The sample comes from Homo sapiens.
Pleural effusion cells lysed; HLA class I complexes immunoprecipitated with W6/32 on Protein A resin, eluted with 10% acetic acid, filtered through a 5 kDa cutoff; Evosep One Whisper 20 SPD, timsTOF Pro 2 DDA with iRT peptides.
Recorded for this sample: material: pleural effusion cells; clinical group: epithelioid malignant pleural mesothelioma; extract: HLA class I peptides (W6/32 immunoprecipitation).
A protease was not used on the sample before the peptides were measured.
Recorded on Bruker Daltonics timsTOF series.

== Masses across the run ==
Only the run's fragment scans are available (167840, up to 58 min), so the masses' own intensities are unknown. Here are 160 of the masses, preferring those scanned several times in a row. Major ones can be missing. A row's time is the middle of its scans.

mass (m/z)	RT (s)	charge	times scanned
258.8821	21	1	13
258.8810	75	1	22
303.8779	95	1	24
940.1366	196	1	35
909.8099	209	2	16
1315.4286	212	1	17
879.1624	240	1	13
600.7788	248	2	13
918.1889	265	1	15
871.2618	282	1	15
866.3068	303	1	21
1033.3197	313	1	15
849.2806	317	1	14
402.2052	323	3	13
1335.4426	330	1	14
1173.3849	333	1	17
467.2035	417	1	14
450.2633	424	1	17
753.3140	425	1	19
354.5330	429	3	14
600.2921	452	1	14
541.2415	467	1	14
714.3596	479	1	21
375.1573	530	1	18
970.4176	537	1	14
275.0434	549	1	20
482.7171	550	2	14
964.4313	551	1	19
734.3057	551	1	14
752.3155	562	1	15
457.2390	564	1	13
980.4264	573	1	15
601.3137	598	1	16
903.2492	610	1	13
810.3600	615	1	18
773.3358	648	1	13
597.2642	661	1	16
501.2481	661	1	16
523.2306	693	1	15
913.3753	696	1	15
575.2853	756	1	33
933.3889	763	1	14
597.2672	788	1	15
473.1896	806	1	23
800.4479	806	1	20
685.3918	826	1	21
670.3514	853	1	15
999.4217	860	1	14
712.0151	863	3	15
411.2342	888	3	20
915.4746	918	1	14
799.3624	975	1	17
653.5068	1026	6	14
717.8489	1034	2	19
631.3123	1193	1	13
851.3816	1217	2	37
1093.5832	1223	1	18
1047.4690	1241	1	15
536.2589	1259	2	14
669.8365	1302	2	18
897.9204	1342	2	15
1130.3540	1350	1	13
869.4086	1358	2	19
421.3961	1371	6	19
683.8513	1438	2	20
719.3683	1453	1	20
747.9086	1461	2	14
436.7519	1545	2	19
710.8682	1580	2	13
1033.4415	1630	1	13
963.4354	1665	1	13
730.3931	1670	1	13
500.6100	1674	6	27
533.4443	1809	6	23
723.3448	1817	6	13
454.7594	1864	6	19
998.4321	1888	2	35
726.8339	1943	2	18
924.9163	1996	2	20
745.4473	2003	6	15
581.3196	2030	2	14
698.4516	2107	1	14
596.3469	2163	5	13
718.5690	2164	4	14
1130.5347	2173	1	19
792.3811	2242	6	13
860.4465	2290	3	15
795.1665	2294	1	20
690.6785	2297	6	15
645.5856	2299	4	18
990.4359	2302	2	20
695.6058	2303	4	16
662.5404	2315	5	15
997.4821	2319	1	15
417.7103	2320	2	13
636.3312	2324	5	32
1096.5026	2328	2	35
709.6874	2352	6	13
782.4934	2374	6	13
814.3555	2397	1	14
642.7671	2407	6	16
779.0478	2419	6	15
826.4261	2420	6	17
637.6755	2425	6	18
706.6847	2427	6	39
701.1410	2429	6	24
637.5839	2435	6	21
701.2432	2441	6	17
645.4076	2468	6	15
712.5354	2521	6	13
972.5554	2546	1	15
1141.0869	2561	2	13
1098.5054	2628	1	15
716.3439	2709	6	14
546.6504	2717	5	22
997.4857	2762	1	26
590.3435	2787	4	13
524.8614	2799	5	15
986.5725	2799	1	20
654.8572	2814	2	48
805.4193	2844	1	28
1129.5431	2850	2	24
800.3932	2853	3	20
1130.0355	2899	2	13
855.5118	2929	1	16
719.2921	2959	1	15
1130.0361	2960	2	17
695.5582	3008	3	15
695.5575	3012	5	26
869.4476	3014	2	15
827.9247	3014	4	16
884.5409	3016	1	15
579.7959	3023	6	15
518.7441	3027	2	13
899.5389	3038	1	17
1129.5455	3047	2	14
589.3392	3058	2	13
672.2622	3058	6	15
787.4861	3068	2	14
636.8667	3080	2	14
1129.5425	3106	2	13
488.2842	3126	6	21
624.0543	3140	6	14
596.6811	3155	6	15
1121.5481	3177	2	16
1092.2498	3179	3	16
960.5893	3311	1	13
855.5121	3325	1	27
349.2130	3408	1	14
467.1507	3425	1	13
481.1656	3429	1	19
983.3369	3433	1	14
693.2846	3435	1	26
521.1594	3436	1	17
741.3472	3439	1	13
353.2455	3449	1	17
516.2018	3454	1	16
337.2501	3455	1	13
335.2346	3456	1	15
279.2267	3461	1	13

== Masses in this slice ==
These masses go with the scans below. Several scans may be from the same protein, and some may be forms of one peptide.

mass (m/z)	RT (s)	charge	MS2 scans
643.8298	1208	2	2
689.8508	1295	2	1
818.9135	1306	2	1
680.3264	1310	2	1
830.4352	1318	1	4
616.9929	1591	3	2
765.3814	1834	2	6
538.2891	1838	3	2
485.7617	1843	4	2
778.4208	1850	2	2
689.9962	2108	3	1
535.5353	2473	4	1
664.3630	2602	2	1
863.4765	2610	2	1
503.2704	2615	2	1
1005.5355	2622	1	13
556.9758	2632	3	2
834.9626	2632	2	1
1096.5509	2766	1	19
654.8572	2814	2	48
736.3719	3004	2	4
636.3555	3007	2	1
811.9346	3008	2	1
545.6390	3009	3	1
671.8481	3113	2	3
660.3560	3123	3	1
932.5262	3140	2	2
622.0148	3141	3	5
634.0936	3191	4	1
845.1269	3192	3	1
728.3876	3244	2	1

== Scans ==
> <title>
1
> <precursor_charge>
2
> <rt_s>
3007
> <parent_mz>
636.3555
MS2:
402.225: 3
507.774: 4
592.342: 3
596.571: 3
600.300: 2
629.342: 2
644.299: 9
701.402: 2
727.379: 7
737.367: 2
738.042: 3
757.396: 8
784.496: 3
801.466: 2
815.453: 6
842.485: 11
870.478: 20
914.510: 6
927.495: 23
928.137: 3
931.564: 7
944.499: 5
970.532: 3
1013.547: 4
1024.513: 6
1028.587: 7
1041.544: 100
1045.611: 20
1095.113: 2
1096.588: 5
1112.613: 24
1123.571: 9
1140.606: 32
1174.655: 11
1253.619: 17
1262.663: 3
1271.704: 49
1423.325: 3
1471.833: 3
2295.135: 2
Peak labels:
| m/z | ion |
|---|---|
| 402.225 | y4 |
| 784.496 | y7 +RLL |
| 931.564 | y8 +F |
| 1045.611 | y9 +N |
| 1174.655 | y10 +E |
| 644.299 | b5 |
| 757.396 | b6 +L |
| 870.478 | b7 +L |
| 927.495 | b8 +G |
| 1041.544 | b9 +N |
| 1140.606 | b10 +V |
| 1028.587 | y9-NH3 |
| 1024.513 | b9-NH3 |
| 1123.571 | b10-NH3 |
| 842.485 | a7 |
| 1013.547 | a9 |
| 1112.613 | a10 |
| 1271.704 | precursor |
Candidates:
#1 PENFRLLGNVL, near certain, 99%
From: Hemoglobin subunit beta (HBB, P68871) (or a close relative)

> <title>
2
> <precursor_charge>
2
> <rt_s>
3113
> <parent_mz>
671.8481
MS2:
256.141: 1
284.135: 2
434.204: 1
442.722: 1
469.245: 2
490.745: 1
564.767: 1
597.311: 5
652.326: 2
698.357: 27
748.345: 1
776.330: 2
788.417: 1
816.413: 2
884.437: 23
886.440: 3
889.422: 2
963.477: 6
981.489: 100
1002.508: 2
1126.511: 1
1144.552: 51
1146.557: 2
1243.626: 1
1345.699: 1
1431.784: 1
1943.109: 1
Peak labels:
| m/z | ion |
|---|---|
| 597.311 | y4 |
| 698.357 | y5 +T |
| 884.437 | y6 +W |
| 442.722 | y6++ |
| 981.489 | y7 +P |
| 1144.552 | y8 +Y |
| 1243.626 | y9 +V |
| 434.204 | y6-NH3++ |
| 963.477 | y7-H2O |
| 256.141 | int(PW-CO) |
| 284.135 | int(PW) |
| 816.413 | int(PWTQRF) |
Candidates:
#1 VVYPWTQRFF, near certain, 99%
From: Hemoglobin subunit beta (HBB, P68871) (or a close relative)

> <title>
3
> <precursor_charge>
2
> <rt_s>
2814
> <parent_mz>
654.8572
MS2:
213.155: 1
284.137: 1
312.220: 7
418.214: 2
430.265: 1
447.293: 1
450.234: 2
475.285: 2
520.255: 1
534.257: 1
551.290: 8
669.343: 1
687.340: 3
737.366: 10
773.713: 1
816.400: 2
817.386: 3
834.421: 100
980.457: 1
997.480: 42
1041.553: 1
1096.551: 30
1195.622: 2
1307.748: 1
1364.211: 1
Peak labels:
| m/z | ion |
|---|---|
| 450.234 | y3 +QRF |
| 551.290 | y4 +T |
| 737.366 | y5 +W |
| 834.421 | y6 +P |
| 997.480 | y7 +Y |
| 1096.551 | y8 +V |
| 1195.622 | y9 +V |
| 213.155 | b2 +LV |
| 312.220 | b3 +V |
| 475.285 | b4 +Y |
| 534.257 | y4-NH3 |
| 816.400 | y6-H2O |
| 817.386 | y6-NH3 |
| 980.457 | y7-NH3 |
| 447.293 | a4 |
| 284.137 | int(PW) |
| 669.343 | int(PWTQR) |
Candidates:
#1 LVVYPWTQRF, near certain, 99%
From: Hemoglobin subunit beta (HBB, P68871) (or a close relative)

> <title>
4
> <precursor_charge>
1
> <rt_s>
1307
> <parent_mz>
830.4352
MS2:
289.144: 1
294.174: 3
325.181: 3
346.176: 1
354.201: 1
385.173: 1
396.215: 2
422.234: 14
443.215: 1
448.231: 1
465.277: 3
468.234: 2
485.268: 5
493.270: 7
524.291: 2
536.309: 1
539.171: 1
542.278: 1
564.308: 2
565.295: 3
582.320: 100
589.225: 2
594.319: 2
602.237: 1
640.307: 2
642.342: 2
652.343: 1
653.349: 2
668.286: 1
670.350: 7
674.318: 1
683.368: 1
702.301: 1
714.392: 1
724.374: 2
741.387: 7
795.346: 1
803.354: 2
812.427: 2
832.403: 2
Peak labels:
| m/z | ion |
|---|---|
| 289.144 | y3 +QAA |
| 485.268 | y5 +PV |
| 582.320 | y6 +P |
| 683.368 | y7 +T |
| 346.176 | b3 +FTP |
| 670.350 | b6 +PVQ |
| 741.387 | b7 +A |
| 565.295 | y6-NH3 |
| 652.343 | b6-H2O |
| 812.427 | precursor-H2O |
| 294.174 | int(PPV) |
| 325.181 | int(PVQ) |
| 396.215 | int(PVQA) |
| 422.234 | int(PPVQ) |
| 493.270 | int(PPVQA) |
Candidates:
#1 FTPPVQAA, near certain, 99%
From: Hemoglobin subunit beta (HBB, P68871) (or a close relative)

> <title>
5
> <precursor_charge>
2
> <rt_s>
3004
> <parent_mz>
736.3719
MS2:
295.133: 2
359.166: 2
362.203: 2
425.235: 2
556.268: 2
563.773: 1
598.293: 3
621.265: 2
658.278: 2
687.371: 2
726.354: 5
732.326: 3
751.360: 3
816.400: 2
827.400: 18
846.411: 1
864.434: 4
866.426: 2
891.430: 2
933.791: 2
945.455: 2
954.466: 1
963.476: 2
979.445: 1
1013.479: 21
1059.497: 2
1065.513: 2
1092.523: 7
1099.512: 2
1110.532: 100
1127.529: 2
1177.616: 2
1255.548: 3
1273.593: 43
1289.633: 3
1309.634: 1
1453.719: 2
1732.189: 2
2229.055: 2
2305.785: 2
Relative to scan 2, this peptide measures about 129.05 Da heavier. Moved by the same mass: scan 2's y4 to 726.354 (y5 here), y5 to 827.400 (y6 here), y6 to 1013.479 (y7 here), y7 to 1110.532 (y8 here), y8 to 1273.593 (y9 here).
Peak labels:
| m/z | ion |
|---|---|
| 598.293 | y4 |
| 726.354 | y5 +Q |
| 827.400 | y6 +T |
| 1013.479 | y7 +W |
| 1110.532 | y8 +P |
| 1273.593 | y9 +Y |
| 362.203 | b3 +VVY |
| 1177.616 | b9 |
| 1092.523 | y8-H2O |
| 816.400 | int(PWTQRF) |
Candidates:
#1 VVYPWTQRFFE, near certain, 99%
From: Hemoglobin subunit beta (HBB, P68871) (or a close relative)

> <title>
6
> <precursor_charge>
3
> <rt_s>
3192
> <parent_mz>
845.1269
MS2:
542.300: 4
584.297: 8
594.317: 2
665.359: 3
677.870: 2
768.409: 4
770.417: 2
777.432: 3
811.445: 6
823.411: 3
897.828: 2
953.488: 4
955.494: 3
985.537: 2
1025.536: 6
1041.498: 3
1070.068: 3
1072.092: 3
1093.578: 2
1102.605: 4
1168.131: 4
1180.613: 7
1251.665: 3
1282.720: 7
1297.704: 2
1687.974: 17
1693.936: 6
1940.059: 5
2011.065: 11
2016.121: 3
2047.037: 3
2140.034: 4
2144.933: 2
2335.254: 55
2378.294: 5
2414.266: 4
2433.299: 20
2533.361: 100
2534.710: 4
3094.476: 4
Peak labels:
| m/z | ion |
|---|---|
| 584.297 | y4 |
| 768.409 | y6 +LA |
| 953.488 | y8 +NA |
| 1180.613 | y11 +GVA |
| 1251.665 | y12 +A |
| 1940.059 | y18 |
| 2011.065 | y19 +A |
| 1070.068 | y20++ +Q |
| 2335.254 | y22 +PV |
| 1168.131 | y22++ |
| 811.445 | y23+++ +P |
| 594.317 | b6 |
| 665.359 | b7 +A |
| 1282.720 | b12 |
| 2378.294 | b23 |
| 2533.361 | precursor |
Candidates:
#1 TPPVQAAYQKVVAGVANALAHKYH, very likely, 90%
From: Hemoglobin subunit beta (HBB, P68871) (or a close relative)

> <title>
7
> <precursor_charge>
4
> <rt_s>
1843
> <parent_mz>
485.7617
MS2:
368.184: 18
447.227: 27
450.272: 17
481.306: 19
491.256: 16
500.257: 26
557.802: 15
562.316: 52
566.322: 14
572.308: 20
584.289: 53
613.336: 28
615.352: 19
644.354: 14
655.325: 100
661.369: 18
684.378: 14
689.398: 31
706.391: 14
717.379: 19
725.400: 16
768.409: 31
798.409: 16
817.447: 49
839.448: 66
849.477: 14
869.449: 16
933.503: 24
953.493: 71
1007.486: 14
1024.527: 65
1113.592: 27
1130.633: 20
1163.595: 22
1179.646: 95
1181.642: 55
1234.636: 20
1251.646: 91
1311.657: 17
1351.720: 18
Compared with scan 6, the neutral mass is about 593.34 Da lighter. The peaks in common include that scan's y4, y6, y8 and y12.
Peak labels:
| m/z | ion |
|---|---|
| 447.227 | y3 +KYH |
| 584.289 | y4 +H |
| 655.325 | y5 +A |
| 768.409 | y6 +L |
| 839.448 | y7 +A |
| 953.493 | y8 +N |
| 1024.527 | y9 +A |
| 1251.646 | y12 +AGV |
| 725.400 | y14++ +VV |
| 491.256 | b4 |
| 689.398 | b6 +VV |
| 817.447 | b8 +AG |
| 1007.486 | y9-NH3 |
| 1163.595 | y11-NH3 |
| 1234.636 | y12-NH3 |
| 572.308 | b5-H2O |
| 450.272 | int(LAHK) |
| 500.257 | int(AHKY) |
Candidates:
#1 AYQKVVAGVANALAHKYH, near certain, 99%
From: Hemoglobin subunit beta (HBB, P68871) (or a close relative)

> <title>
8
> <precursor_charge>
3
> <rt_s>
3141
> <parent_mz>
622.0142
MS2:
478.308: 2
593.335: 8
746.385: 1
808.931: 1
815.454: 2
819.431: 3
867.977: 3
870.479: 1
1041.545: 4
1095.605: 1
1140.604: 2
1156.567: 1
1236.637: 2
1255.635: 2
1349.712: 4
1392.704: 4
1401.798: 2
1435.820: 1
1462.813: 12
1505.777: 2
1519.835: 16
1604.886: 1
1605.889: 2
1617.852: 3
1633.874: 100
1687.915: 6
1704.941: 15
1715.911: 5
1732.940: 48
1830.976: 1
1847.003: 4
Relative to scan 1, the neutral mass is about 592.32 Da heavier. Shifted by that mass: scan 1's b5 to 1236.637 (b10 here), b6 to 1349.712 (b11 here), b7 to 1462.813 (b12 here), b8 to 1519.835 (b13 here), b9 to 1633.874 (b14 here).
Peak labels:
| m/z | ion |
|---|---|
| 478.308 | b4 |
| 593.335 | b5 +D |
| 819.431 | b7 +PE |
| 1236.637 | b10 +NFR |
| 1349.712 | b11 +L |
| 1462.813 | b12 +L |
| 1519.835 | b13 +G |
| 1633.874 | b14 +N |
| 1732.940 | b15 +V |
| 808.931 | b14-NH3++ |
| 1715.911 | b15-NH3 |
| 1605.889 | a14 |
| 1704.941 | a15 |
Candidates:
#1 KLHVDPENFRLLGNVL, near certain, 99%
From: Hemoglobin subunit beta (HBB, P68871) (or a close relative)

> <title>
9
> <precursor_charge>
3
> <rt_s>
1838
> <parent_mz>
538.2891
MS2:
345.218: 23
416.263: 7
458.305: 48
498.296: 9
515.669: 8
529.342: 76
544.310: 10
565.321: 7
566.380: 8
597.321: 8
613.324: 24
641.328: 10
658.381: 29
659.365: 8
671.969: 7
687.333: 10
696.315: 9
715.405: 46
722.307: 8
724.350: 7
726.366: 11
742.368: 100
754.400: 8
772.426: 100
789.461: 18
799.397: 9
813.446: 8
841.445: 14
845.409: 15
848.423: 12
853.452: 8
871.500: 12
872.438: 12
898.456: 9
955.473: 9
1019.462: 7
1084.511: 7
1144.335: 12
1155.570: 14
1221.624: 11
Peak labels:
| m/z | ion |
|---|---|
| 345.218 | y3 +GRL |
| 458.305 | y4 +L |
| 529.342 | y5 +A |
| 658.381 | y6 +E |
| 715.405 | y7 +G |
| 772.426 | y8 +G |
| 871.500 | y9 +V |
| 498.296 | b5 |
| 613.324 | b6 +D |
| 742.368 | b7 +E |
| 841.445 | b8 +V |
| 898.456 | b9 +G |
| 955.473 | b10 +G |
| 1084.511 | b11 +E |
| 1155.570 | b12 +A |
| 754.400 | y8-H2O |
| 724.350 | b7-H2O |
| 813.446 | a8 |
Candidates:
#1 GKVNVDEVGGEALGRL, near certain, 99%
From: Hemoglobin subunit beta (HBB, P68871) (or a close relative)

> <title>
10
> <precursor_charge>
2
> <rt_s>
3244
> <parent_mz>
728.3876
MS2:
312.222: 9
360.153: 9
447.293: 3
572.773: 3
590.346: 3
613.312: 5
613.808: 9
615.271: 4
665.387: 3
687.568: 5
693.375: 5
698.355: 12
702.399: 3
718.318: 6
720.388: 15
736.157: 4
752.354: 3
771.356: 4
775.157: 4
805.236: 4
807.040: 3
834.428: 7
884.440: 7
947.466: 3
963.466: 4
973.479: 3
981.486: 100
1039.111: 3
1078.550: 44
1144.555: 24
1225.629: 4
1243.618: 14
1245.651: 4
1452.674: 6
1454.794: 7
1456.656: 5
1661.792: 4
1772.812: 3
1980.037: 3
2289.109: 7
Compared with scan 2, the neutral mass is about 113.08 Da heavier. Shared peaks include that scan's y5, y6, y7, y8 and y9.
Peak labels:
| m/z | ion |
|---|---|
| 698.355 | y5 |
| 884.440 | y6 +W |
| 981.486 | y7 +P |
| 1144.555 | y8 +Y |
| 572.773 | y8++ |
| 1243.618 | y9 +V |
| 312.222 | b3 +LVV |
| 963.466 | y7-H2O |
| 1225.629 | y9-H2O |
| 613.312 | y9-H2O++ |
| 613.808 | y9-NH3++ |
Candidates:
#1 LVVYPWTQRFF, near certain, 99%
From: Hemoglobin subunit beta (HBB, P68871) (or a close relative)

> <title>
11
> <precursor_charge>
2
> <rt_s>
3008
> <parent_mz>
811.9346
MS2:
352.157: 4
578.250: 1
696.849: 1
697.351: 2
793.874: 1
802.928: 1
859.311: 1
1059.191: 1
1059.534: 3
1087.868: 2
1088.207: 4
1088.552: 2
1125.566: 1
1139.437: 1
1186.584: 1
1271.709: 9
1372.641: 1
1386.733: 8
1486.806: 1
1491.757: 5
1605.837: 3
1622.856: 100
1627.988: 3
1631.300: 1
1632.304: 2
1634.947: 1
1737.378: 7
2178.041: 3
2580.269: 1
Peak labels:
| m/z | ion |
|---|---|
| 1271.709 | y11 |
| 1386.733 | y12 +D |
| 352.157 | b3 +HVD |
| 578.250 | b5 +PE |
| 696.849 | b12++ |
| 1491.757 | b13 +V |
| 802.928 | precursor-H2O++ |
| 1622.856 | precursor |
Candidates:
#1 HVDPENFRLLGNVL, very likely, 90%
From: Hemoglobin subunit beta (HBB, P68871) (or a close relative)

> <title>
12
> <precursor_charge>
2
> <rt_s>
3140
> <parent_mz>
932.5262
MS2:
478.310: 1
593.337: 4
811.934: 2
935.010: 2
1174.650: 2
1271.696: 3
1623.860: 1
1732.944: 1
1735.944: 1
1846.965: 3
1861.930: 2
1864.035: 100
Same neutral mass as scan 8, in a different charge state and at about the same time. Recurring here: that scan's b4, b5 and b15.
Peak labels:
| m/z | ion |
|---|---|
| 1174.650 | y10 |
| 1271.696 | y11 +P |
| 811.934 | y14++ +HVD |
| 1735.944 | y15 +L |
| 478.310 | b4 |
| 593.337 | b5 +D |
| 1732.944 | b15 |
| 1864.035 | precursor |
Candidates:
#1 KLHVDPENFRLLGNVL, very likely, 90%
From: Hemoglobin subunit beta (HBB, P68871) (or a close relative)

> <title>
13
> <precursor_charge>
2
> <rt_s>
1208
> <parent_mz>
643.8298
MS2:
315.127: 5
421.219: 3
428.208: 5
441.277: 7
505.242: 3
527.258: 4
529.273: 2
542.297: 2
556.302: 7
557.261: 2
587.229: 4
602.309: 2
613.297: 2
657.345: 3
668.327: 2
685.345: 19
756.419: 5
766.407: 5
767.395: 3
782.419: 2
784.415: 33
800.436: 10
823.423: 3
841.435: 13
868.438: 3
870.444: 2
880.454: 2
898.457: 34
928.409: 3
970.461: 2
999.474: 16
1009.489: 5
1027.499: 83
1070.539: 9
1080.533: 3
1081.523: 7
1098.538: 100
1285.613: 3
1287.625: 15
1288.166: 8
Peak labels:
| m/z | ion |
|---|---|
| 602.309 | y7 |
| 441.277 | b4 |
| 556.302 | b5 +D |
| 685.345 | b6 +E |
| 784.415 | b7 +V |
| 841.435 | b8 +G |
| 421.219 | b8++ |
| 898.457 | b9 +G |
| 1027.499 | b10 +E |
| 1098.538 | b11 +A |
| 428.208 | y5-H2O |
| 668.327 | b6-NH3 |
| 766.407 | b7-H2O |
| 767.395 | b7-NH3 |
| 823.423 | b8-H2O |
| 880.454 | b9-H2O |
| 1009.489 | b10-H2O |
| 505.242 | b10-H2O++ |
| 1080.533 | b11-H2O |
| 657.345 | a6 |
| 756.419 | a7 |
| 1070.539 | a11 |
| 315.127 | int(GGEA) |
Candidates:
#1 KVNVDEVGGEALG, near certain, 99%
From: Hemoglobin subunit beta (HBB, P68871) (or a close relative)

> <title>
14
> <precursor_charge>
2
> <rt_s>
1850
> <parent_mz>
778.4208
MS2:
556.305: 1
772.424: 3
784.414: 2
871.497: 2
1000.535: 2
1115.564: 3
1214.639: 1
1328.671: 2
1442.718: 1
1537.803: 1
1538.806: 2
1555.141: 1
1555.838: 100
Relative to scan 9, this peptide measures about 57.02 Da lighter. Shared peaks include scan 9's y8 and y9. Shifted by that mass: scan 9's b6 to 556.305 (b5 here), b8 to 784.414 (b7 here).
Peak labels:
| m/z | ion |
|---|---|
| 772.424 | y8 |
| 871.497 | y9 +V |
| 1000.535 | y10 +E |
| 1115.564 | y11 +D |
| 1214.639 | y12 +V |
| 1328.671 | y13 +N |
| 556.305 | b5 |
| 784.414 | b7 +EV |
| 1555.838 | precursor |
Candidates:
#1 KVNVDEVGGEALGRL, very likely, 90%
From: Hemoglobin subunit beta (HBB, P68871) (or a close relative)

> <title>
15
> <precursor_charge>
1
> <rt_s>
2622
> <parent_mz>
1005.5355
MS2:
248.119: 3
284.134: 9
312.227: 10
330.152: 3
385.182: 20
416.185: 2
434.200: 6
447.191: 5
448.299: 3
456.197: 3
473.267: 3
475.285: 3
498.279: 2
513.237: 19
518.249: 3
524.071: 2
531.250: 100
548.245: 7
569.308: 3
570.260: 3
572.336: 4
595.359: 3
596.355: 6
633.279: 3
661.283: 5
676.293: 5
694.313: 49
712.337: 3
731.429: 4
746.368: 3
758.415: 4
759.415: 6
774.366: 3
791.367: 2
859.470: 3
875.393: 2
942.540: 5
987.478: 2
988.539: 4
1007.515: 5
Compared with scan 3, this peptide measures about 303.17 Da lighter. Shared peaks include that scan's b3 and b4. Shifted by that mass: that scan's y4 to 248.119 (y2 here), y5 to 434.200 (y3 here), y6 to 531.250 (y4 here), y7 to 694.313 (y5 here).
Peak labels:
| m/z | ion |
|---|---|
| 248.119 | y2 +TQ |
| 434.200 | y3 +W |
| 531.250 | y4 +P |
| 694.313 | y5 +Y |
| 312.227 | b3 +LVV |
| 475.285 | b4 +Y |
| 572.336 | b5 +P |
| 758.415 | b6 +W |
| 859.470 | b7 +T |
| 416.185 | y3-H2O |
| 513.237 | y4-H2O |
| 676.293 | y5-H2O |
| 284.134 | int(PW) |
| 385.182 | int(PWT) |
| 447.191 | int(YPW) |
| 548.245 | int(YPWT) |
Candidates:
#1 LVVYPWTQ, near certain, 99%
From: Hemoglobin subunit beta (HBB, P68871) (or a close relative)

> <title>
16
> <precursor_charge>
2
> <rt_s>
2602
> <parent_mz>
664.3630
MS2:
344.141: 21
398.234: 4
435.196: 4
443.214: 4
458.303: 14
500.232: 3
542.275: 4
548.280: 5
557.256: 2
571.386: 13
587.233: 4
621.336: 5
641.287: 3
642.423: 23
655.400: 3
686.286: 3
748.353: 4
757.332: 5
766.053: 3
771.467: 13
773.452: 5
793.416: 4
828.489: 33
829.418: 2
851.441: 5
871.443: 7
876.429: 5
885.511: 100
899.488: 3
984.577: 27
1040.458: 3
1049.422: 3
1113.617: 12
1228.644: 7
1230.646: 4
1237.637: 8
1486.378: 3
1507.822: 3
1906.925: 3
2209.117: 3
Peak labels:
| m/z | ion |
|---|---|
| 458.303 | y4 |
| 571.386 | y5 +L |
| 642.423 | y6 +A |
| 771.467 | y7 +E |
| 828.489 | y8 +G |
| 885.511 | y9 +G |
| 984.577 | y10 +V |
| 1113.617 | y11 +E |
| 1228.644 | y12 +D |
| 344.141 | b3 +VDE |
| 443.214 | b4 +V |
| 500.232 | b5 +G |
| 557.256 | b6 +G |
| 686.286 | b7 +E |
| 757.332 | b8 +A |
| 542.275 | b11++ +LGR |
Candidates:
#1 VDEVGGEALGRLL, near certain, 99%
From: Hemoglobin subunit beta (HBB, P68871) (or a close relative)

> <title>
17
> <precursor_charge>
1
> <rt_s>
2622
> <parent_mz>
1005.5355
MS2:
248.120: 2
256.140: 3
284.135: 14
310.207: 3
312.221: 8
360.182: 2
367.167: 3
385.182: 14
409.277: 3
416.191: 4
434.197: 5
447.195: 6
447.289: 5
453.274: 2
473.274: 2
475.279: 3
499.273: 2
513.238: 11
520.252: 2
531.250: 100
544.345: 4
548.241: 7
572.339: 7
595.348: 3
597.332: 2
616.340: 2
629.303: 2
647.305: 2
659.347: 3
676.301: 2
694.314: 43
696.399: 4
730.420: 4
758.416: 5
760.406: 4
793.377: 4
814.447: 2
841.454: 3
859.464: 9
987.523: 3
Same precursor as scan 15 and at about the same time. Shared peaks include scan 15's b4, b5, b6, b7, y2, y3, y4 and y5.
Peak labels:
| m/z | ion |
|---|---|
| 248.120 | y2 +TQ |
| 434.197 | y3 +W |
| 531.250 | y4 +P |
| 694.314 | y5 +Y |
| 793.377 | y6 +V |
| 312.221 | b3 +LVV |
| 475.279 | b4 +Y |
| 572.339 | b5 +P |
| 758.416 | b6 +W |
| 859.464 | b7 +T |
| 416.191 | y3-H2O |
| 513.238 | y4-H2O |
| 676.301 | y5-H2O |
| 841.454 | b7-H2O |
| 447.289 | a4 |
| 544.345 | a5 |
| 730.420 | a6 |
| 987.523 | precursor-H2O |
| 256.140 | int(PW-CO) |
| 284.135 | int(PW) |
| 360.182 | int(VYP) |
| 367.167 | int(PWT-H2O) |
| 385.182 | int(PWT) |
| 447.195 | int(YPW) |
| 548.241 | int(YPWT) |
Candidates:
#1 LVVYPWTQ, near certain, 99%
From: Hemoglobin subunit beta (HBB, P68871) (or a close relative)

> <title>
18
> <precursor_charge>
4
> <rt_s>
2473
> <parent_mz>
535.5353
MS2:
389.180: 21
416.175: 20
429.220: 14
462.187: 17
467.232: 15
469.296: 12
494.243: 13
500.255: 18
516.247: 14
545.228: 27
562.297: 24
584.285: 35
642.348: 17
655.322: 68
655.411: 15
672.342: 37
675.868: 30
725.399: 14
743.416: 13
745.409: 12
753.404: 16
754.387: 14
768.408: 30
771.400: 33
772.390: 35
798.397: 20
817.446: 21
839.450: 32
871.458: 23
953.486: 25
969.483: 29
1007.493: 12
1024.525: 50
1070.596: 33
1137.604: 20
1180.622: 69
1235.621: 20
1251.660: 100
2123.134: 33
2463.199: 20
Relative to scan 7, this peptide measures about 199.09 Da heavier. Shared peaks include scan 7's y4, y5, y6, y7, y8, y9, y12 and y14++.
Peak labels:
| m/z | ion |
|---|---|
| 584.285 | y4 |
| 655.322 | y5 +A |
| 768.408 | y6 +L |
| 839.450 | y7 +A |
| 953.486 | y8 +N |
| 1024.525 | y9 +A |
| 562.297 | y10++ +V |
| 1180.622 | y11 +G |
| 1251.660 | y12 +A |
| 675.868 | y13++ +V |
| 725.399 | y14++ +V |
| 429.220 | y3-H2O |
| 1007.493 | y9-NH3 |
| 545.228 | b5-NH3 |
| 672.342 | b6-H2O |
| 771.400 | b7-H2O |
| 772.390 | b7-NH3 |
| 871.458 | b8-NH3 |
| 500.255 | b10-NH3++ |
| 642.348 | b13-NH3++ |
Candidates:
#1 QAAYQKVVAGVANALAHKYH, near certain, 99%
From: Hemoglobin subunit beta (HBB, P68871) (or a close relative)

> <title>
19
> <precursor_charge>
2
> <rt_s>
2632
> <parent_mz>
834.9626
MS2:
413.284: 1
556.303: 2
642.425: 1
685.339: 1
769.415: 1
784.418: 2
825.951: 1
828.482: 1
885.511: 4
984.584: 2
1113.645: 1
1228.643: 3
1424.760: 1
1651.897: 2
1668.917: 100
Compared with scan 14, this peptide measures about 113.08 Da heavier. The peaks in common include that scan's b5 and b7. Shifted by that mass: scan 14's y8 to 885.511 (y9 here), y9 to 984.584 (y10 here), y11 to 1228.643 (y12 here).
Peak labels:
| m/z | ion |
|---|---|
| 642.425 | y6 |
| 828.482 | y8 +GE |
| 885.511 | y9 +G |
| 984.584 | y10 +V |
| 1113.645 | y11 +E |
| 1228.643 | y12 +D |
| 556.303 | b5 |
| 685.339 | b6 +E |
| 784.418 | b7 +V |
| 1424.760 | b14 |
| 769.415 | b15++ +L |
| 825.951 | precursor-H2O++ |
| 1668.917 | precursor |
Candidates:
#1 KVNVDEVGGEALGRLL, near certain, 99%
From: Hemoglobin subunit beta (HBB, P68871) (or a close relative)

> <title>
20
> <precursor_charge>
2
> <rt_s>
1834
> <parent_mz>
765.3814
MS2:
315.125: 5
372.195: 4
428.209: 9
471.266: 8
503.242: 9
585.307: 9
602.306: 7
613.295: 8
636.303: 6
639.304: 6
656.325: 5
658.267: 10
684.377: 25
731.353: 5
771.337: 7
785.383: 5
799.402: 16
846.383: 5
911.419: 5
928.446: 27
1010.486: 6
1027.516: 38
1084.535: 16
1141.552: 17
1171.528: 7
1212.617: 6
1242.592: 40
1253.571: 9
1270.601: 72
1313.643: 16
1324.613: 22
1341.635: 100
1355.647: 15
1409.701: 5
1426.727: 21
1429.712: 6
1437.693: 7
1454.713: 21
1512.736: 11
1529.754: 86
Relative to scan 13, the neutral mass is about 243.10 Da heavier. The peaks in common include that scan's y7. Shifted by that mass: scan 13's b4 to 684.377 (b6 here), b5 to 799.402 (b7 here), b6 to 928.446 (b8 here), b7 to 1027.516 (b9 here), b8 to 1084.535 (b10 here).
Peak labels:
| m/z | ion |
|---|---|
| 503.242 | y6 |
| 602.306 | y7 +V |
| 731.353 | y8 +E |
| 846.383 | y9 +D |
| 372.195 | b3 +WGK |
| 471.266 | b4 +V |
| 585.307 | b5 +N |
| 684.377 | b6 +V |
| 799.402 | b7 +D |
| 928.446 | b8 +E |
| 1027.516 | b9 +V |
| 1084.535 | b10 +G |
| 1141.552 | b11 +G |
| 1270.601 | b12 +E |
| 1341.635 | b13 +A |
| 1454.713 | b14 +L |
| 428.209 | y5-H2O |
| 911.419 | b8-NH3 |
| 1010.486 | b9-NH3 |
| 1253.571 | b12-NH3 |
| 1324.613 | b13-NH3 |
| 1437.693 | b14-NH3 |
| 1242.592 | a12 |
| 1313.643 | a13 |
| 1426.727 | a14 |
| 1529.754 | precursor |
| 315.125 | int(GGEA) |
Candidates:
#1 WGKVNVDEVGGEALG, near certain, 99%
From: Hemoglobin subunit beta (HBB, P68871) (or a close relative)

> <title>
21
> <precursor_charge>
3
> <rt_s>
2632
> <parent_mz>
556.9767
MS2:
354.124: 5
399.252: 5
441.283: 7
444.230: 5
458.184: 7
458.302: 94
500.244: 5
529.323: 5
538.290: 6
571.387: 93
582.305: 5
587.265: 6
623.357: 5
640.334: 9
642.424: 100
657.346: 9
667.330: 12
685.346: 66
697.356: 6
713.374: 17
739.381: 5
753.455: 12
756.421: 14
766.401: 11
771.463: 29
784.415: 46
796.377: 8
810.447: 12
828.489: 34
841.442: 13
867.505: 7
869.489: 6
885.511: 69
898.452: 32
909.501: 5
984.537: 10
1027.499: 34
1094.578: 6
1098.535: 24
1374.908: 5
The same neutral mass as scan 19, in a different charge state and at about the same time. Shared peaks include scan 19's b6, b7, y6, y8 and y9.
Peak labels:
| m/z | ion |
|---|---|
| 458.302 | y4 |
| 571.387 | y5 +L |
| 642.424 | y6 +A |
| 771.463 | y7 +E |
| 828.489 | y8 +G |
| 885.511 | y9 +G |
| 441.283 | b4 |
| 685.346 | b6 +DE |
| 784.415 | b7 +V |
| 841.442 | b8 +G |
| 898.452 | b9 +G |
| 1027.499 | b10 +E |
| 1098.535 | b11 +A |
| 753.455 | y7-H2O |
| 867.505 | y9-H2O |
| 538.290 | b5-H2O |
| 667.330 | b6-H2O |
| 766.401 | b7-H2O |
| 657.346 | a6 |
| 756.421 | a7 |
| 458.184 | int(NVDE) |
Candidates:
#1 KVNVDEVGGEALGRLL, near certain, 99%
From: Hemoglobin subunit beta (HBB, P68871) (or a close relative)

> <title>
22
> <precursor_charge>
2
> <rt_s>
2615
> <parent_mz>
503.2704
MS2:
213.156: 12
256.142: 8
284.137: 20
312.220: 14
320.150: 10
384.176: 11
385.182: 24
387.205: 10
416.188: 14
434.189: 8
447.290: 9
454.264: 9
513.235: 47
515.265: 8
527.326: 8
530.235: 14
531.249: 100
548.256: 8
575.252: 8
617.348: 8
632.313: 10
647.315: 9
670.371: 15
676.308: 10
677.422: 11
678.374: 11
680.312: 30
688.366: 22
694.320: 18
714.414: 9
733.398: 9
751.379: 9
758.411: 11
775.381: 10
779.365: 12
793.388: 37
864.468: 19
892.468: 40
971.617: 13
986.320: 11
The same neutral mass as scan 15, at another charge and at about the same time. The peaks in common include that scan's b3, b6, y3, y4 and y5.
Peak labels:
| m/z | ion |
|---|---|
| 434.189 | y3 +WTQ |
| 531.249 | y4 +P |
| 694.320 | y5 +Y |
| 793.388 | y6 +V |
| 892.468 | y7 +V |
| 213.156 | b2 +LV |
| 312.220 | b3 +V |
| 758.411 | b6 +YPW |
| 416.188 | y3-H2O |
| 513.235 | y4-H2O |
| 676.308 | y5-H2O |
| 775.381 | y6-H2O |
| 256.142 | int(PW-CO) |
| 284.137 | int(PW) |
| 385.182 | int(PWT) |
Candidates:
#1 LVVYPWTQ, near certain, 99%
From: Hemoglobin subunit beta (HBB, P68871) (or a close relative)

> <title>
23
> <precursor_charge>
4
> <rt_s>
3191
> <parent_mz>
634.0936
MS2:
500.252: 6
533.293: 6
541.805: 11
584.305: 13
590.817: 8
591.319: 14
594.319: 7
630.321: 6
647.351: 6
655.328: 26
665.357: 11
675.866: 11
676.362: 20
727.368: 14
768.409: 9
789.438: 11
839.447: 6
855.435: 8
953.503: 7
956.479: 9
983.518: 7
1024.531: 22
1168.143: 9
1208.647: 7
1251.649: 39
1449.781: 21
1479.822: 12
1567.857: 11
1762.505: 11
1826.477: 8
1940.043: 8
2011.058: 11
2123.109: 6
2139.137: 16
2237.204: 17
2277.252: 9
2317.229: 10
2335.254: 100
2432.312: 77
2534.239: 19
Same neutral mass as scan 6, at another charge and at about the same time. The peaks in common include scan 6's b7, y6, y8, y12, y18, y19, y22 and y22++.
Peak labels:
| m/z | ion |
|---|---|
| 655.328 | y5 |
| 768.409 | y6 +L |
| 839.447 | y7 +A |
| 953.503 | y8 +N |
| 1024.531 | y9 +A |
| 590.817 | y11++ +GV |
| 1251.649 | y12 +A |
| 675.866 | y13++ +V |
| 1449.781 | y14 +V |
| 789.438 | y15++ +K |
| 1940.043 | y18 +AYQ |
| 647.351 | y18+++ |
| 2011.058 | y19 +A |
| 2139.137 | y20 +Q |
| 2335.254 | y22 +PV |
| 1168.143 | y22++ |
| 2432.312 | y23 +P |
| 594.319 | b6 |
| 665.357 | b7 +A |
| 956.479 | b9 +YQ |
| 500.252 | int(AHKY) |
| 630.321 | int(PVQAAY) |
Candidates:
#1 TPPVQAAYQKVVAGVANALAHKYH, near certain, 99%
From: Hemoglobin subunit beta (HBB, P68871) (or a close relative)

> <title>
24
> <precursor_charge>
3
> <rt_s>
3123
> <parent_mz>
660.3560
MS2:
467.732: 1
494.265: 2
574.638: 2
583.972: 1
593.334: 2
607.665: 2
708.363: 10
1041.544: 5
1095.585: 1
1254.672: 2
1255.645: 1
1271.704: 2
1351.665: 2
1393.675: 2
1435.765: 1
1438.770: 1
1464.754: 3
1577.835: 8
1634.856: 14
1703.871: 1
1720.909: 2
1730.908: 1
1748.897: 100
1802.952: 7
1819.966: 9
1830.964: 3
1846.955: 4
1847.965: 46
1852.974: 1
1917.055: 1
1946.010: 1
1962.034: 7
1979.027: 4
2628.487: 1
Relative to scan 8, the neutral mass is about 115.03 Da heavier. Moved by the same mass: that scan's b4 to 593.334 (b5 here), b5 to 708.363 (b6 here), b10 to 1351.665 (b11 here), b11 to 1464.754 (b12 here), b12 to 1577.835 (b13 here).
Peak labels:
| m/z | ion |
|---|---|
| 1271.704 | y11 |
| 494.265 | b4 |
| 593.334 | b5 +V |
| 708.363 | b6 +D |
| 467.732 | b8++ +PE |
| 1351.665 | b11 +NFR |
| 1464.754 | b12 +L |
| 1577.835 | b13 +L |
| 1634.856 | b14 +G |
| 1748.897 | b15 +N |
| 1847.965 | b16 +V |
| 1254.672 | y11-NH3 |
| 1720.909 | a15 |
| 1819.966 | a16 |
Candidates:
#1 DKLHVDPENFRLLGNVL, near certain, 99%
From: Hemoglobin subunit beta (HBB, P68871) (or a close relative)

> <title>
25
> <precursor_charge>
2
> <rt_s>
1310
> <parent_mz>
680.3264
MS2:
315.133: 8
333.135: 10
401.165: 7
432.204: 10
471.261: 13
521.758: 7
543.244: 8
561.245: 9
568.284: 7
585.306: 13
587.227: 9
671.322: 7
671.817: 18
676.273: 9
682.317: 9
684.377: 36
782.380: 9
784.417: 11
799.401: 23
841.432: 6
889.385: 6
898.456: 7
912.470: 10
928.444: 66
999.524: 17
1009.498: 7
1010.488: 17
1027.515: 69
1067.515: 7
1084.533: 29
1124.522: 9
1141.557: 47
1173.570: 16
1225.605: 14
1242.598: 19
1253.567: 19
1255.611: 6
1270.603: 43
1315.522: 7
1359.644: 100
Against scan 20, this peptide measures about 170.11 Da lighter. Recurring here: scan 20's b5, b6, b7, b8, b9, b10, b11 and b12. Moved by the same mass: that scan's y6 to 333.135 (y4 here), y7 to 432.204 (y5 here), y8 to 561.245 (y6 here), y9 to 676.273 (y7 here).
Peak labels:
| m/z | ion |
|---|---|
| 333.135 | y4 |
| 432.204 | y5 +V |
| 561.245 | y6 +E |
| 676.273 | y7 +D |
| 889.385 | y9 +NV |
| 1173.570 | y12 +GKV |
| 471.261 | b4 |
| 585.306 | b5 +N |
| 684.377 | b6 +V |
| 799.401 | b7 +D |
| 928.444 | b8 +E |
| 1027.515 | b9 +V |
| 1084.533 | b10 +G |
| 1141.557 | b11 +G |
| 1270.603 | b12 +E |
| 315.133 | y4-H2O |
| 543.244 | y6-H2O |
| 568.284 | b5-NH3 |
| 782.380 | b7-NH3 |
| 1009.498 | b9-H2O |
| 1010.488 | b9-NH3 |
| 1067.515 | b10-NH3 |
| 1124.522 | b11-NH3 |
| 1253.567 | b12-NH3 |
| 999.524 | a9 |
| 1242.598 | a12 |
| 671.322 | precursor-H2O++ |
| 671.817 | precursor-NH3++ |
| 1359.644 | precursor |
| 401.165 | int(DEVG) |
Candidates:
#1 WGKVNVDEVGGEA, near certain, 99%
From: Hemoglobin subunit beta (HBB, P68871) (or a close relative)

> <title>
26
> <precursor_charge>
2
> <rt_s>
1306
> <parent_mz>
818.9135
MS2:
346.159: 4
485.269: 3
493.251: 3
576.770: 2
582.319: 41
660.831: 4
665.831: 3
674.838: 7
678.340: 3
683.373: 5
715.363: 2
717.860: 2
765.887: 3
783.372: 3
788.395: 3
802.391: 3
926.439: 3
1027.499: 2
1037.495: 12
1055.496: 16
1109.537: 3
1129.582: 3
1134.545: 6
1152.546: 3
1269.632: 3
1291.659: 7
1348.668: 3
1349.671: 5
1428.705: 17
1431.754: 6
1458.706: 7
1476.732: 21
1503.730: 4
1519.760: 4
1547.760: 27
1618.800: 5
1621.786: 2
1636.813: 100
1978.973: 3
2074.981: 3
Relative to scan 4, this peptide measures about 806.38 Da heavier. Shared peaks include that scan's y5, y6 and y7. Moved by the same mass: that scan's b3 to 1152.546 (b10 here), b6 to 1476.732 (b13 here), b7 to 1547.760 (b14 here).
Peak labels:
| m/z | ion |
|---|---|
| 485.269 | y5 |
| 582.319 | y6 +P |
| 683.373 | y7 +T |
| 1291.659 | y12 |
| 1428.705 | y13 +H |
| 346.159 | b3 +AHH |
| 678.340 | b6 +FGK |
| 1055.496 | b9 +EFT |
| 1152.546 | b10 +P |
| 1348.668 | b12 +PV |
| 674.838 | b12++ |
| 1476.732 | b13 +Q |
| 1547.760 | b14 +A |
| 1037.495 | b9-H2O |
| 1134.545 | b10-H2O |
| 665.831 | b12-H2O++ |
| 1458.706 | b13-H2O |
| 1027.499 | a9 |
| 1519.760 | a14 |
| 1636.813 | precursor |
Candidates:
#1 AHHFGKEFTPPVQAA, near certain, 99%
From: Hemoglobin subunit beta (HBB, P68871) (or a close relative)

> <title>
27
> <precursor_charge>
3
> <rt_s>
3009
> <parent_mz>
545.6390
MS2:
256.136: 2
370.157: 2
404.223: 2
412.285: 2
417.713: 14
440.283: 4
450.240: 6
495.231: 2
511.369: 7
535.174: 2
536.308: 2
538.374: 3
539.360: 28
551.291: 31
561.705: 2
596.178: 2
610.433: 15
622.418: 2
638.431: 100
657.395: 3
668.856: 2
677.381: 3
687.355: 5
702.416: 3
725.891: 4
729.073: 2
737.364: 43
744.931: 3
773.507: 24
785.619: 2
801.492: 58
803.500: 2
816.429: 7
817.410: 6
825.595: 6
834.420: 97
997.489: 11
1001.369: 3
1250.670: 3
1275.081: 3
Compared with scan 3, the neutral mass is about 326.20 Da heavier. The peaks in common include scan 3's y3, y4, y5, y6 and y7. Shifted by that mass: that scan's b2 to 539.360 (b5 here), b3 to 638.431 (b6 here), b4 to 801.492 (b7 here).
Peak labels:
| m/z | ion |
|---|---|
| 450.240 | y3 +QRF |
| 551.291 | y4 +T |
| 737.364 | y5 +W |
| 834.420 | y6 +P |
| 417.713 | y6++ |
| 997.489 | y7 +Y |
| 440.283 | b4 |
| 539.360 | b5 +V |
| 638.431 | b6 +V |
| 801.492 | b7 +Y |
| 816.429 | y6-H2O |
| 817.410 | y6-NH3 |
| 511.369 | a5 |
| 610.433 | a6 |
| 773.507 | a7 |
Candidates:
#1 GRLLVVYPWTQRF, near certain, 99%
From: Hemoglobin subunit beta (HBB, P68871) (or a close relative)

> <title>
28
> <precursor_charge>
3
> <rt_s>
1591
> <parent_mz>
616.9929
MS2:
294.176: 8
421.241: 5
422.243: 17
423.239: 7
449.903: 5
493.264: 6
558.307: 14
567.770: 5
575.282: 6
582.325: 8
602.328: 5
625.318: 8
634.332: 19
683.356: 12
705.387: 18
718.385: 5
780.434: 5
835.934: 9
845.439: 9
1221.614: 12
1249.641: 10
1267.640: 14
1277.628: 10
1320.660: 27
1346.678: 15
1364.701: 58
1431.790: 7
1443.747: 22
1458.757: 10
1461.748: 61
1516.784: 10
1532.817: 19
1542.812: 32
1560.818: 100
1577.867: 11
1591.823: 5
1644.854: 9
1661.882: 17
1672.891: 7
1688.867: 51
Relative to scan 26, the neutral mass is about 212.14 Da heavier. Recurring here: scan 26's y6. Moved by the same mass: that scan's b3 to 558.307 (b5 here), b9 to 1267.640 (b11 here), b10 to 1364.701 (b12 here), b12 to 1560.818 (b14 here), b13 to 1688.867 (b15 here).
Peak labels:
| m/z | ion |
|---|---|
| 582.325 | y6 |
| 683.356 | y7 +T |
| 421.241 | b4 |
| 558.307 | b5 +H |
| 705.387 | b6 +F |
| 1267.640 | b11 |
| 634.332 | b11++ |
| 1364.701 | b12 +P |
| 1461.748 | b13 +P |
| 1560.818 | b14 +V |
| 1688.867 | b15 +Q |
| 575.282 | b10-NH3++ |
| 1249.641 | b11-H2O |
| 625.318 | b11-H2O++ |
| 1346.678 | b12-H2O |
| 1443.747 | b13-H2O |
| 1542.812 | b14-H2O |
| 835.934 | b15-H2O++ |
| 1532.817 | a14 |
| 294.176 | int(PPV) |
| 493.264 | int(PPVQA) |
Candidates:
#1 VLAHHFGKEFTPPVQAA, near certain, 99%
From: Hemoglobin subunit beta (HBB, P68871) (or a close relative)

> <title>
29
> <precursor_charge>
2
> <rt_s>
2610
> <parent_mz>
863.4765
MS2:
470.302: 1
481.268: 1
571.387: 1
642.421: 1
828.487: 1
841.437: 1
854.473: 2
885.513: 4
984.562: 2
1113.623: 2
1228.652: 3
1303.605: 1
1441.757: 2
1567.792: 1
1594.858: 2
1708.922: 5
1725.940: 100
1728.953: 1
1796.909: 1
Against scan 19, the neutral mass is about 57.03 Da heavier. Shared peaks include that scan's y6, y8, y9, y10, y11 and y12. Moved by the same mass: scan 19's b7 to 841.437 (b8 here).
Peak labels:
| m/z | ion |
|---|---|
| 571.387 | y5 |
| 642.421 | y6 +A |
| 828.487 | y8 +GE |
| 885.513 | y9 +G |
| 984.562 | y10 +V |
| 1113.623 | y11 +E |
| 1228.652 | y12 +D |
| 1441.757 | y14 +NV |
| 841.437 | b8 |
| 1594.858 | b16 |
| 481.268 | b5-NH3 |
| 854.473 | precursor-H2O++ |
| 1725.940 | precursor |
Candidates:
#1 GKVNVDEVGGEALGRLL, near certain, 99%
From: Hemoglobin subunit beta (HBB, P68871) (or a close relative)

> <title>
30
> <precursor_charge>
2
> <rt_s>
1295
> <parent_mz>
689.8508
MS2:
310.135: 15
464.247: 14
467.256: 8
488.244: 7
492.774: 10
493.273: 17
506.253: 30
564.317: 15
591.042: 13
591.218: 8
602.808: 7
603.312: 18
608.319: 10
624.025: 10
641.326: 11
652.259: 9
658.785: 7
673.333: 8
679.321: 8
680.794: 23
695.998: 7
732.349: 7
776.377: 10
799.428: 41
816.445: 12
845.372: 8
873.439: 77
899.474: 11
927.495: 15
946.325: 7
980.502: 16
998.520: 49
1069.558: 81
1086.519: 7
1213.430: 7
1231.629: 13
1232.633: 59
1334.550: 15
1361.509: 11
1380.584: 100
Peak labels:
| m/z | ion |
|---|---|
| 310.135 | y2 +YQ |
| 679.321 | y6 |
| 776.377 | y7 +P |
| 873.439 | y8 +P |
| 506.253 | b4 |
| 603.312 | b5 +P |
| 799.428 | b7 +PV |
| 927.495 | b8 +Q |
| 464.247 | b8++ |
| 998.520 | b9 +A |
| 1069.558 | b10 +A |
| 1232.633 | b11 +Y |
| 488.244 | b4-H2O |
| 980.502 | b9-H2O |
| 608.319 | b11-NH3++ |
| 467.256 | int(PVQAA) |
| 493.273 | int(PPVQA) |
| 564.317 | int(PPVQAA) |
Candidates:
#1 KEFTPPVQAAYQ, near certain, 99%
From: Hemoglobin subunit beta (HBB, P68871) (or a close relative)

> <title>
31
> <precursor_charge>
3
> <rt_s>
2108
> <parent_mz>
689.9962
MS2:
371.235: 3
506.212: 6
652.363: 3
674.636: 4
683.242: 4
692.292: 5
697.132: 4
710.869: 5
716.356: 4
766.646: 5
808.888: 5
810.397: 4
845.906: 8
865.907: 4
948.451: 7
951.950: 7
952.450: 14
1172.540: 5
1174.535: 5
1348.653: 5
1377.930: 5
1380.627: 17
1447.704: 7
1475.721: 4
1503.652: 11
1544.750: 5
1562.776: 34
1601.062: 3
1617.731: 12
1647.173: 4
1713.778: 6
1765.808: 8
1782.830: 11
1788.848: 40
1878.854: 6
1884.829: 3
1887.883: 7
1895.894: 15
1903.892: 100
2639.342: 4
Peak labels:
| m/z | ion |
|---|---|
| 506.212 | y4 |
| 1782.830 | y15 |
| 1895.894 | y16 +L |
| 948.451 | y16++ |
| 1348.653 | b12 |
| 1447.704 | b13 +V |
| 1562.776 | b14 +D |
| 1788.848 | b16 +PE |
| 951.950 | b17++ +N |
| 1765.808 | y15-NH3 |
| 1878.854 | y16-NH3 |
| 952.450 | b9-H2O |
| 1544.750 | b14-H2O |
| 1884.829 | b17-H2O |
Candidates:
#1 ATLSELHCDKLHVDPENF, very likely, 90%
From: Hemoglobin subunit beta (HBB, P68871) (or a close relative)

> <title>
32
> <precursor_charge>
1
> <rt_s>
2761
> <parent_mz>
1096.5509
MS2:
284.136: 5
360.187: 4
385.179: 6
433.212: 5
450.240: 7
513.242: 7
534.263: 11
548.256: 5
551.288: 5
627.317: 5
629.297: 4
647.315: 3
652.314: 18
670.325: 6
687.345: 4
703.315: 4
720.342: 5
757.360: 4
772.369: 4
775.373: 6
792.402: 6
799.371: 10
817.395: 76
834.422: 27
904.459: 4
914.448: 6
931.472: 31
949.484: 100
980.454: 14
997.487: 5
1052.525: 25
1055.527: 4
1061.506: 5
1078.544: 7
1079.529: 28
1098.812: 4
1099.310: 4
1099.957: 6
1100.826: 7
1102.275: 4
Against scan 3, the neutral mass is about 212.16 Da lighter. Shared peaks include that scan's y3, y4, y6 and y7.
Peak labels:
| m/z | ion |
|---|---|
| 450.240 | y3 +QRF |
| 551.288 | y4 +T |
| 834.422 | y6 +PW |
| 997.487 | y7 +Y |
| 360.187 | b3 +VYP |
| 647.315 | b5 +WT |
| 775.373 | b6 +Q |
| 931.472 | b7 +R |
| 534.263 | y4-NH3 |
| 720.342 | y5-NH3 |
| 817.395 | y6-NH3 |
| 980.454 | y7-NH3 |
| 629.297 | b5-H2O |
| 757.360 | b6-H2O |
| 914.448 | b7-NH3 |
| 1078.544 | precursor-H2O |
| 1079.529 | precursor-NH3 |
| 284.136 | int(PW) |
| 385.179 | int(PWT) |
| 513.242 | int(PWTQ) |
Candidates:
#1 VYPWTQRF, near certain, 99%
From: Hemoglobin subunit beta (HBB, P68871) (or a close relative)

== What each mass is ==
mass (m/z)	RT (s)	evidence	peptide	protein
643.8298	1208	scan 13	KVNVDEVGGEALG	HBB (or a close relative)
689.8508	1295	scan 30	KEFTPPVQAAYQ	HBB (or a close relative)
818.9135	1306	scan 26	AHHFGKEFTPPVQAA	HBB (or a close relative)
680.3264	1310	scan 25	WGKVNVDEVGGEA	HBB (or a close relative)
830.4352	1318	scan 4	FTPPVQAA	HBB (or a close relative)
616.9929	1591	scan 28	VLAHHFGKEFTPPVQAA	HBB (or a close relative)
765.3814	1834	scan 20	WGKVNVDEVGGEALG	HBB (or a close relative)
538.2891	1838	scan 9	GKVNVDEVGGEALGRL	HBB (or a close relative)
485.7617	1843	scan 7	AYQKVVAGVANALAHKYH	HBB (or a close relative)
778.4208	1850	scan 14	KVNVDEVGGEALGRL	HBB (or a close relative)
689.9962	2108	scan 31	ATLSELHCDKLHVDPENF	HBB (or a close relative)
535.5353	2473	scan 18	QAAYQKVVAGVANALAHKYH	HBB (or a close relative)
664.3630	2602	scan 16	VDEVGGEALGRLL	HBB (or a close relative)
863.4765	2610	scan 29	GKVNVDEVGGEALGRLL	HBB (or a close relative)
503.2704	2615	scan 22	LVVYPWTQ	HBB (or a close relative)
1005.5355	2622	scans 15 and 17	LVVYPWTQ	HBB (or a close relative)
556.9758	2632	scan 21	KVNVDEVGGEALGRLL	HBB (or a close relative)
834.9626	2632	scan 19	KVNVDEVGGEALGRLL	HBB (or a close relative)
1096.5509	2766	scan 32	VYPWTQRF	HBB (or a close relative)
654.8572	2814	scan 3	LVVYPWTQRF	HBB (or a close relative)
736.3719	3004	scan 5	VVYPWTQRFFE	HBB (or a close relative)
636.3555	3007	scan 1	PENFRLLGNVL	HBB (or a close relative)
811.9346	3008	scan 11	HVDPENFRLLGNVL	HBB (or a close relative)
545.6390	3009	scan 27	GRLLVVYPWTQRF	HBB (or a close relative)
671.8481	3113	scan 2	VVYPWTQRFF	HBB (or a close relative)
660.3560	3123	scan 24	DKLHVDPENFRLLGNVL	HBB (or a close relative)
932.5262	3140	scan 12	KLHVDPENFRLLGNVL	HBB (or a close relative)
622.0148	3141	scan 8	KLHVDPENFRLLGNVL	HBB (or a close relative)
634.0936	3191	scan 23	TPPVQAAYQKVVAGVANALAHKYH	HBB (or a close relative)
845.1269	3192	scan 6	TPPVQAAYQKVVAGVANALAHKYH	HBB (or a close relative)
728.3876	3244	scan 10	LVVYPWTQRFF	HBB (or a close relative)

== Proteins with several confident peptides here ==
- Scans 1, 2, 3, 4, 5, 6, 7, 8, 9, 10, 11, 12, 13, 14, 15, 16, 17, 18, 19, 20, 21, 22, 23, 24, 25, 26, 27, 28, 29, 30, 31 and 32: 27 peptides of Hemoglobin subunit beta (HBB, P68871). These scans cover residues 16-44, 87-111 and 114-147 of its 147 residues. 13 of the peptides could also come from a close relative.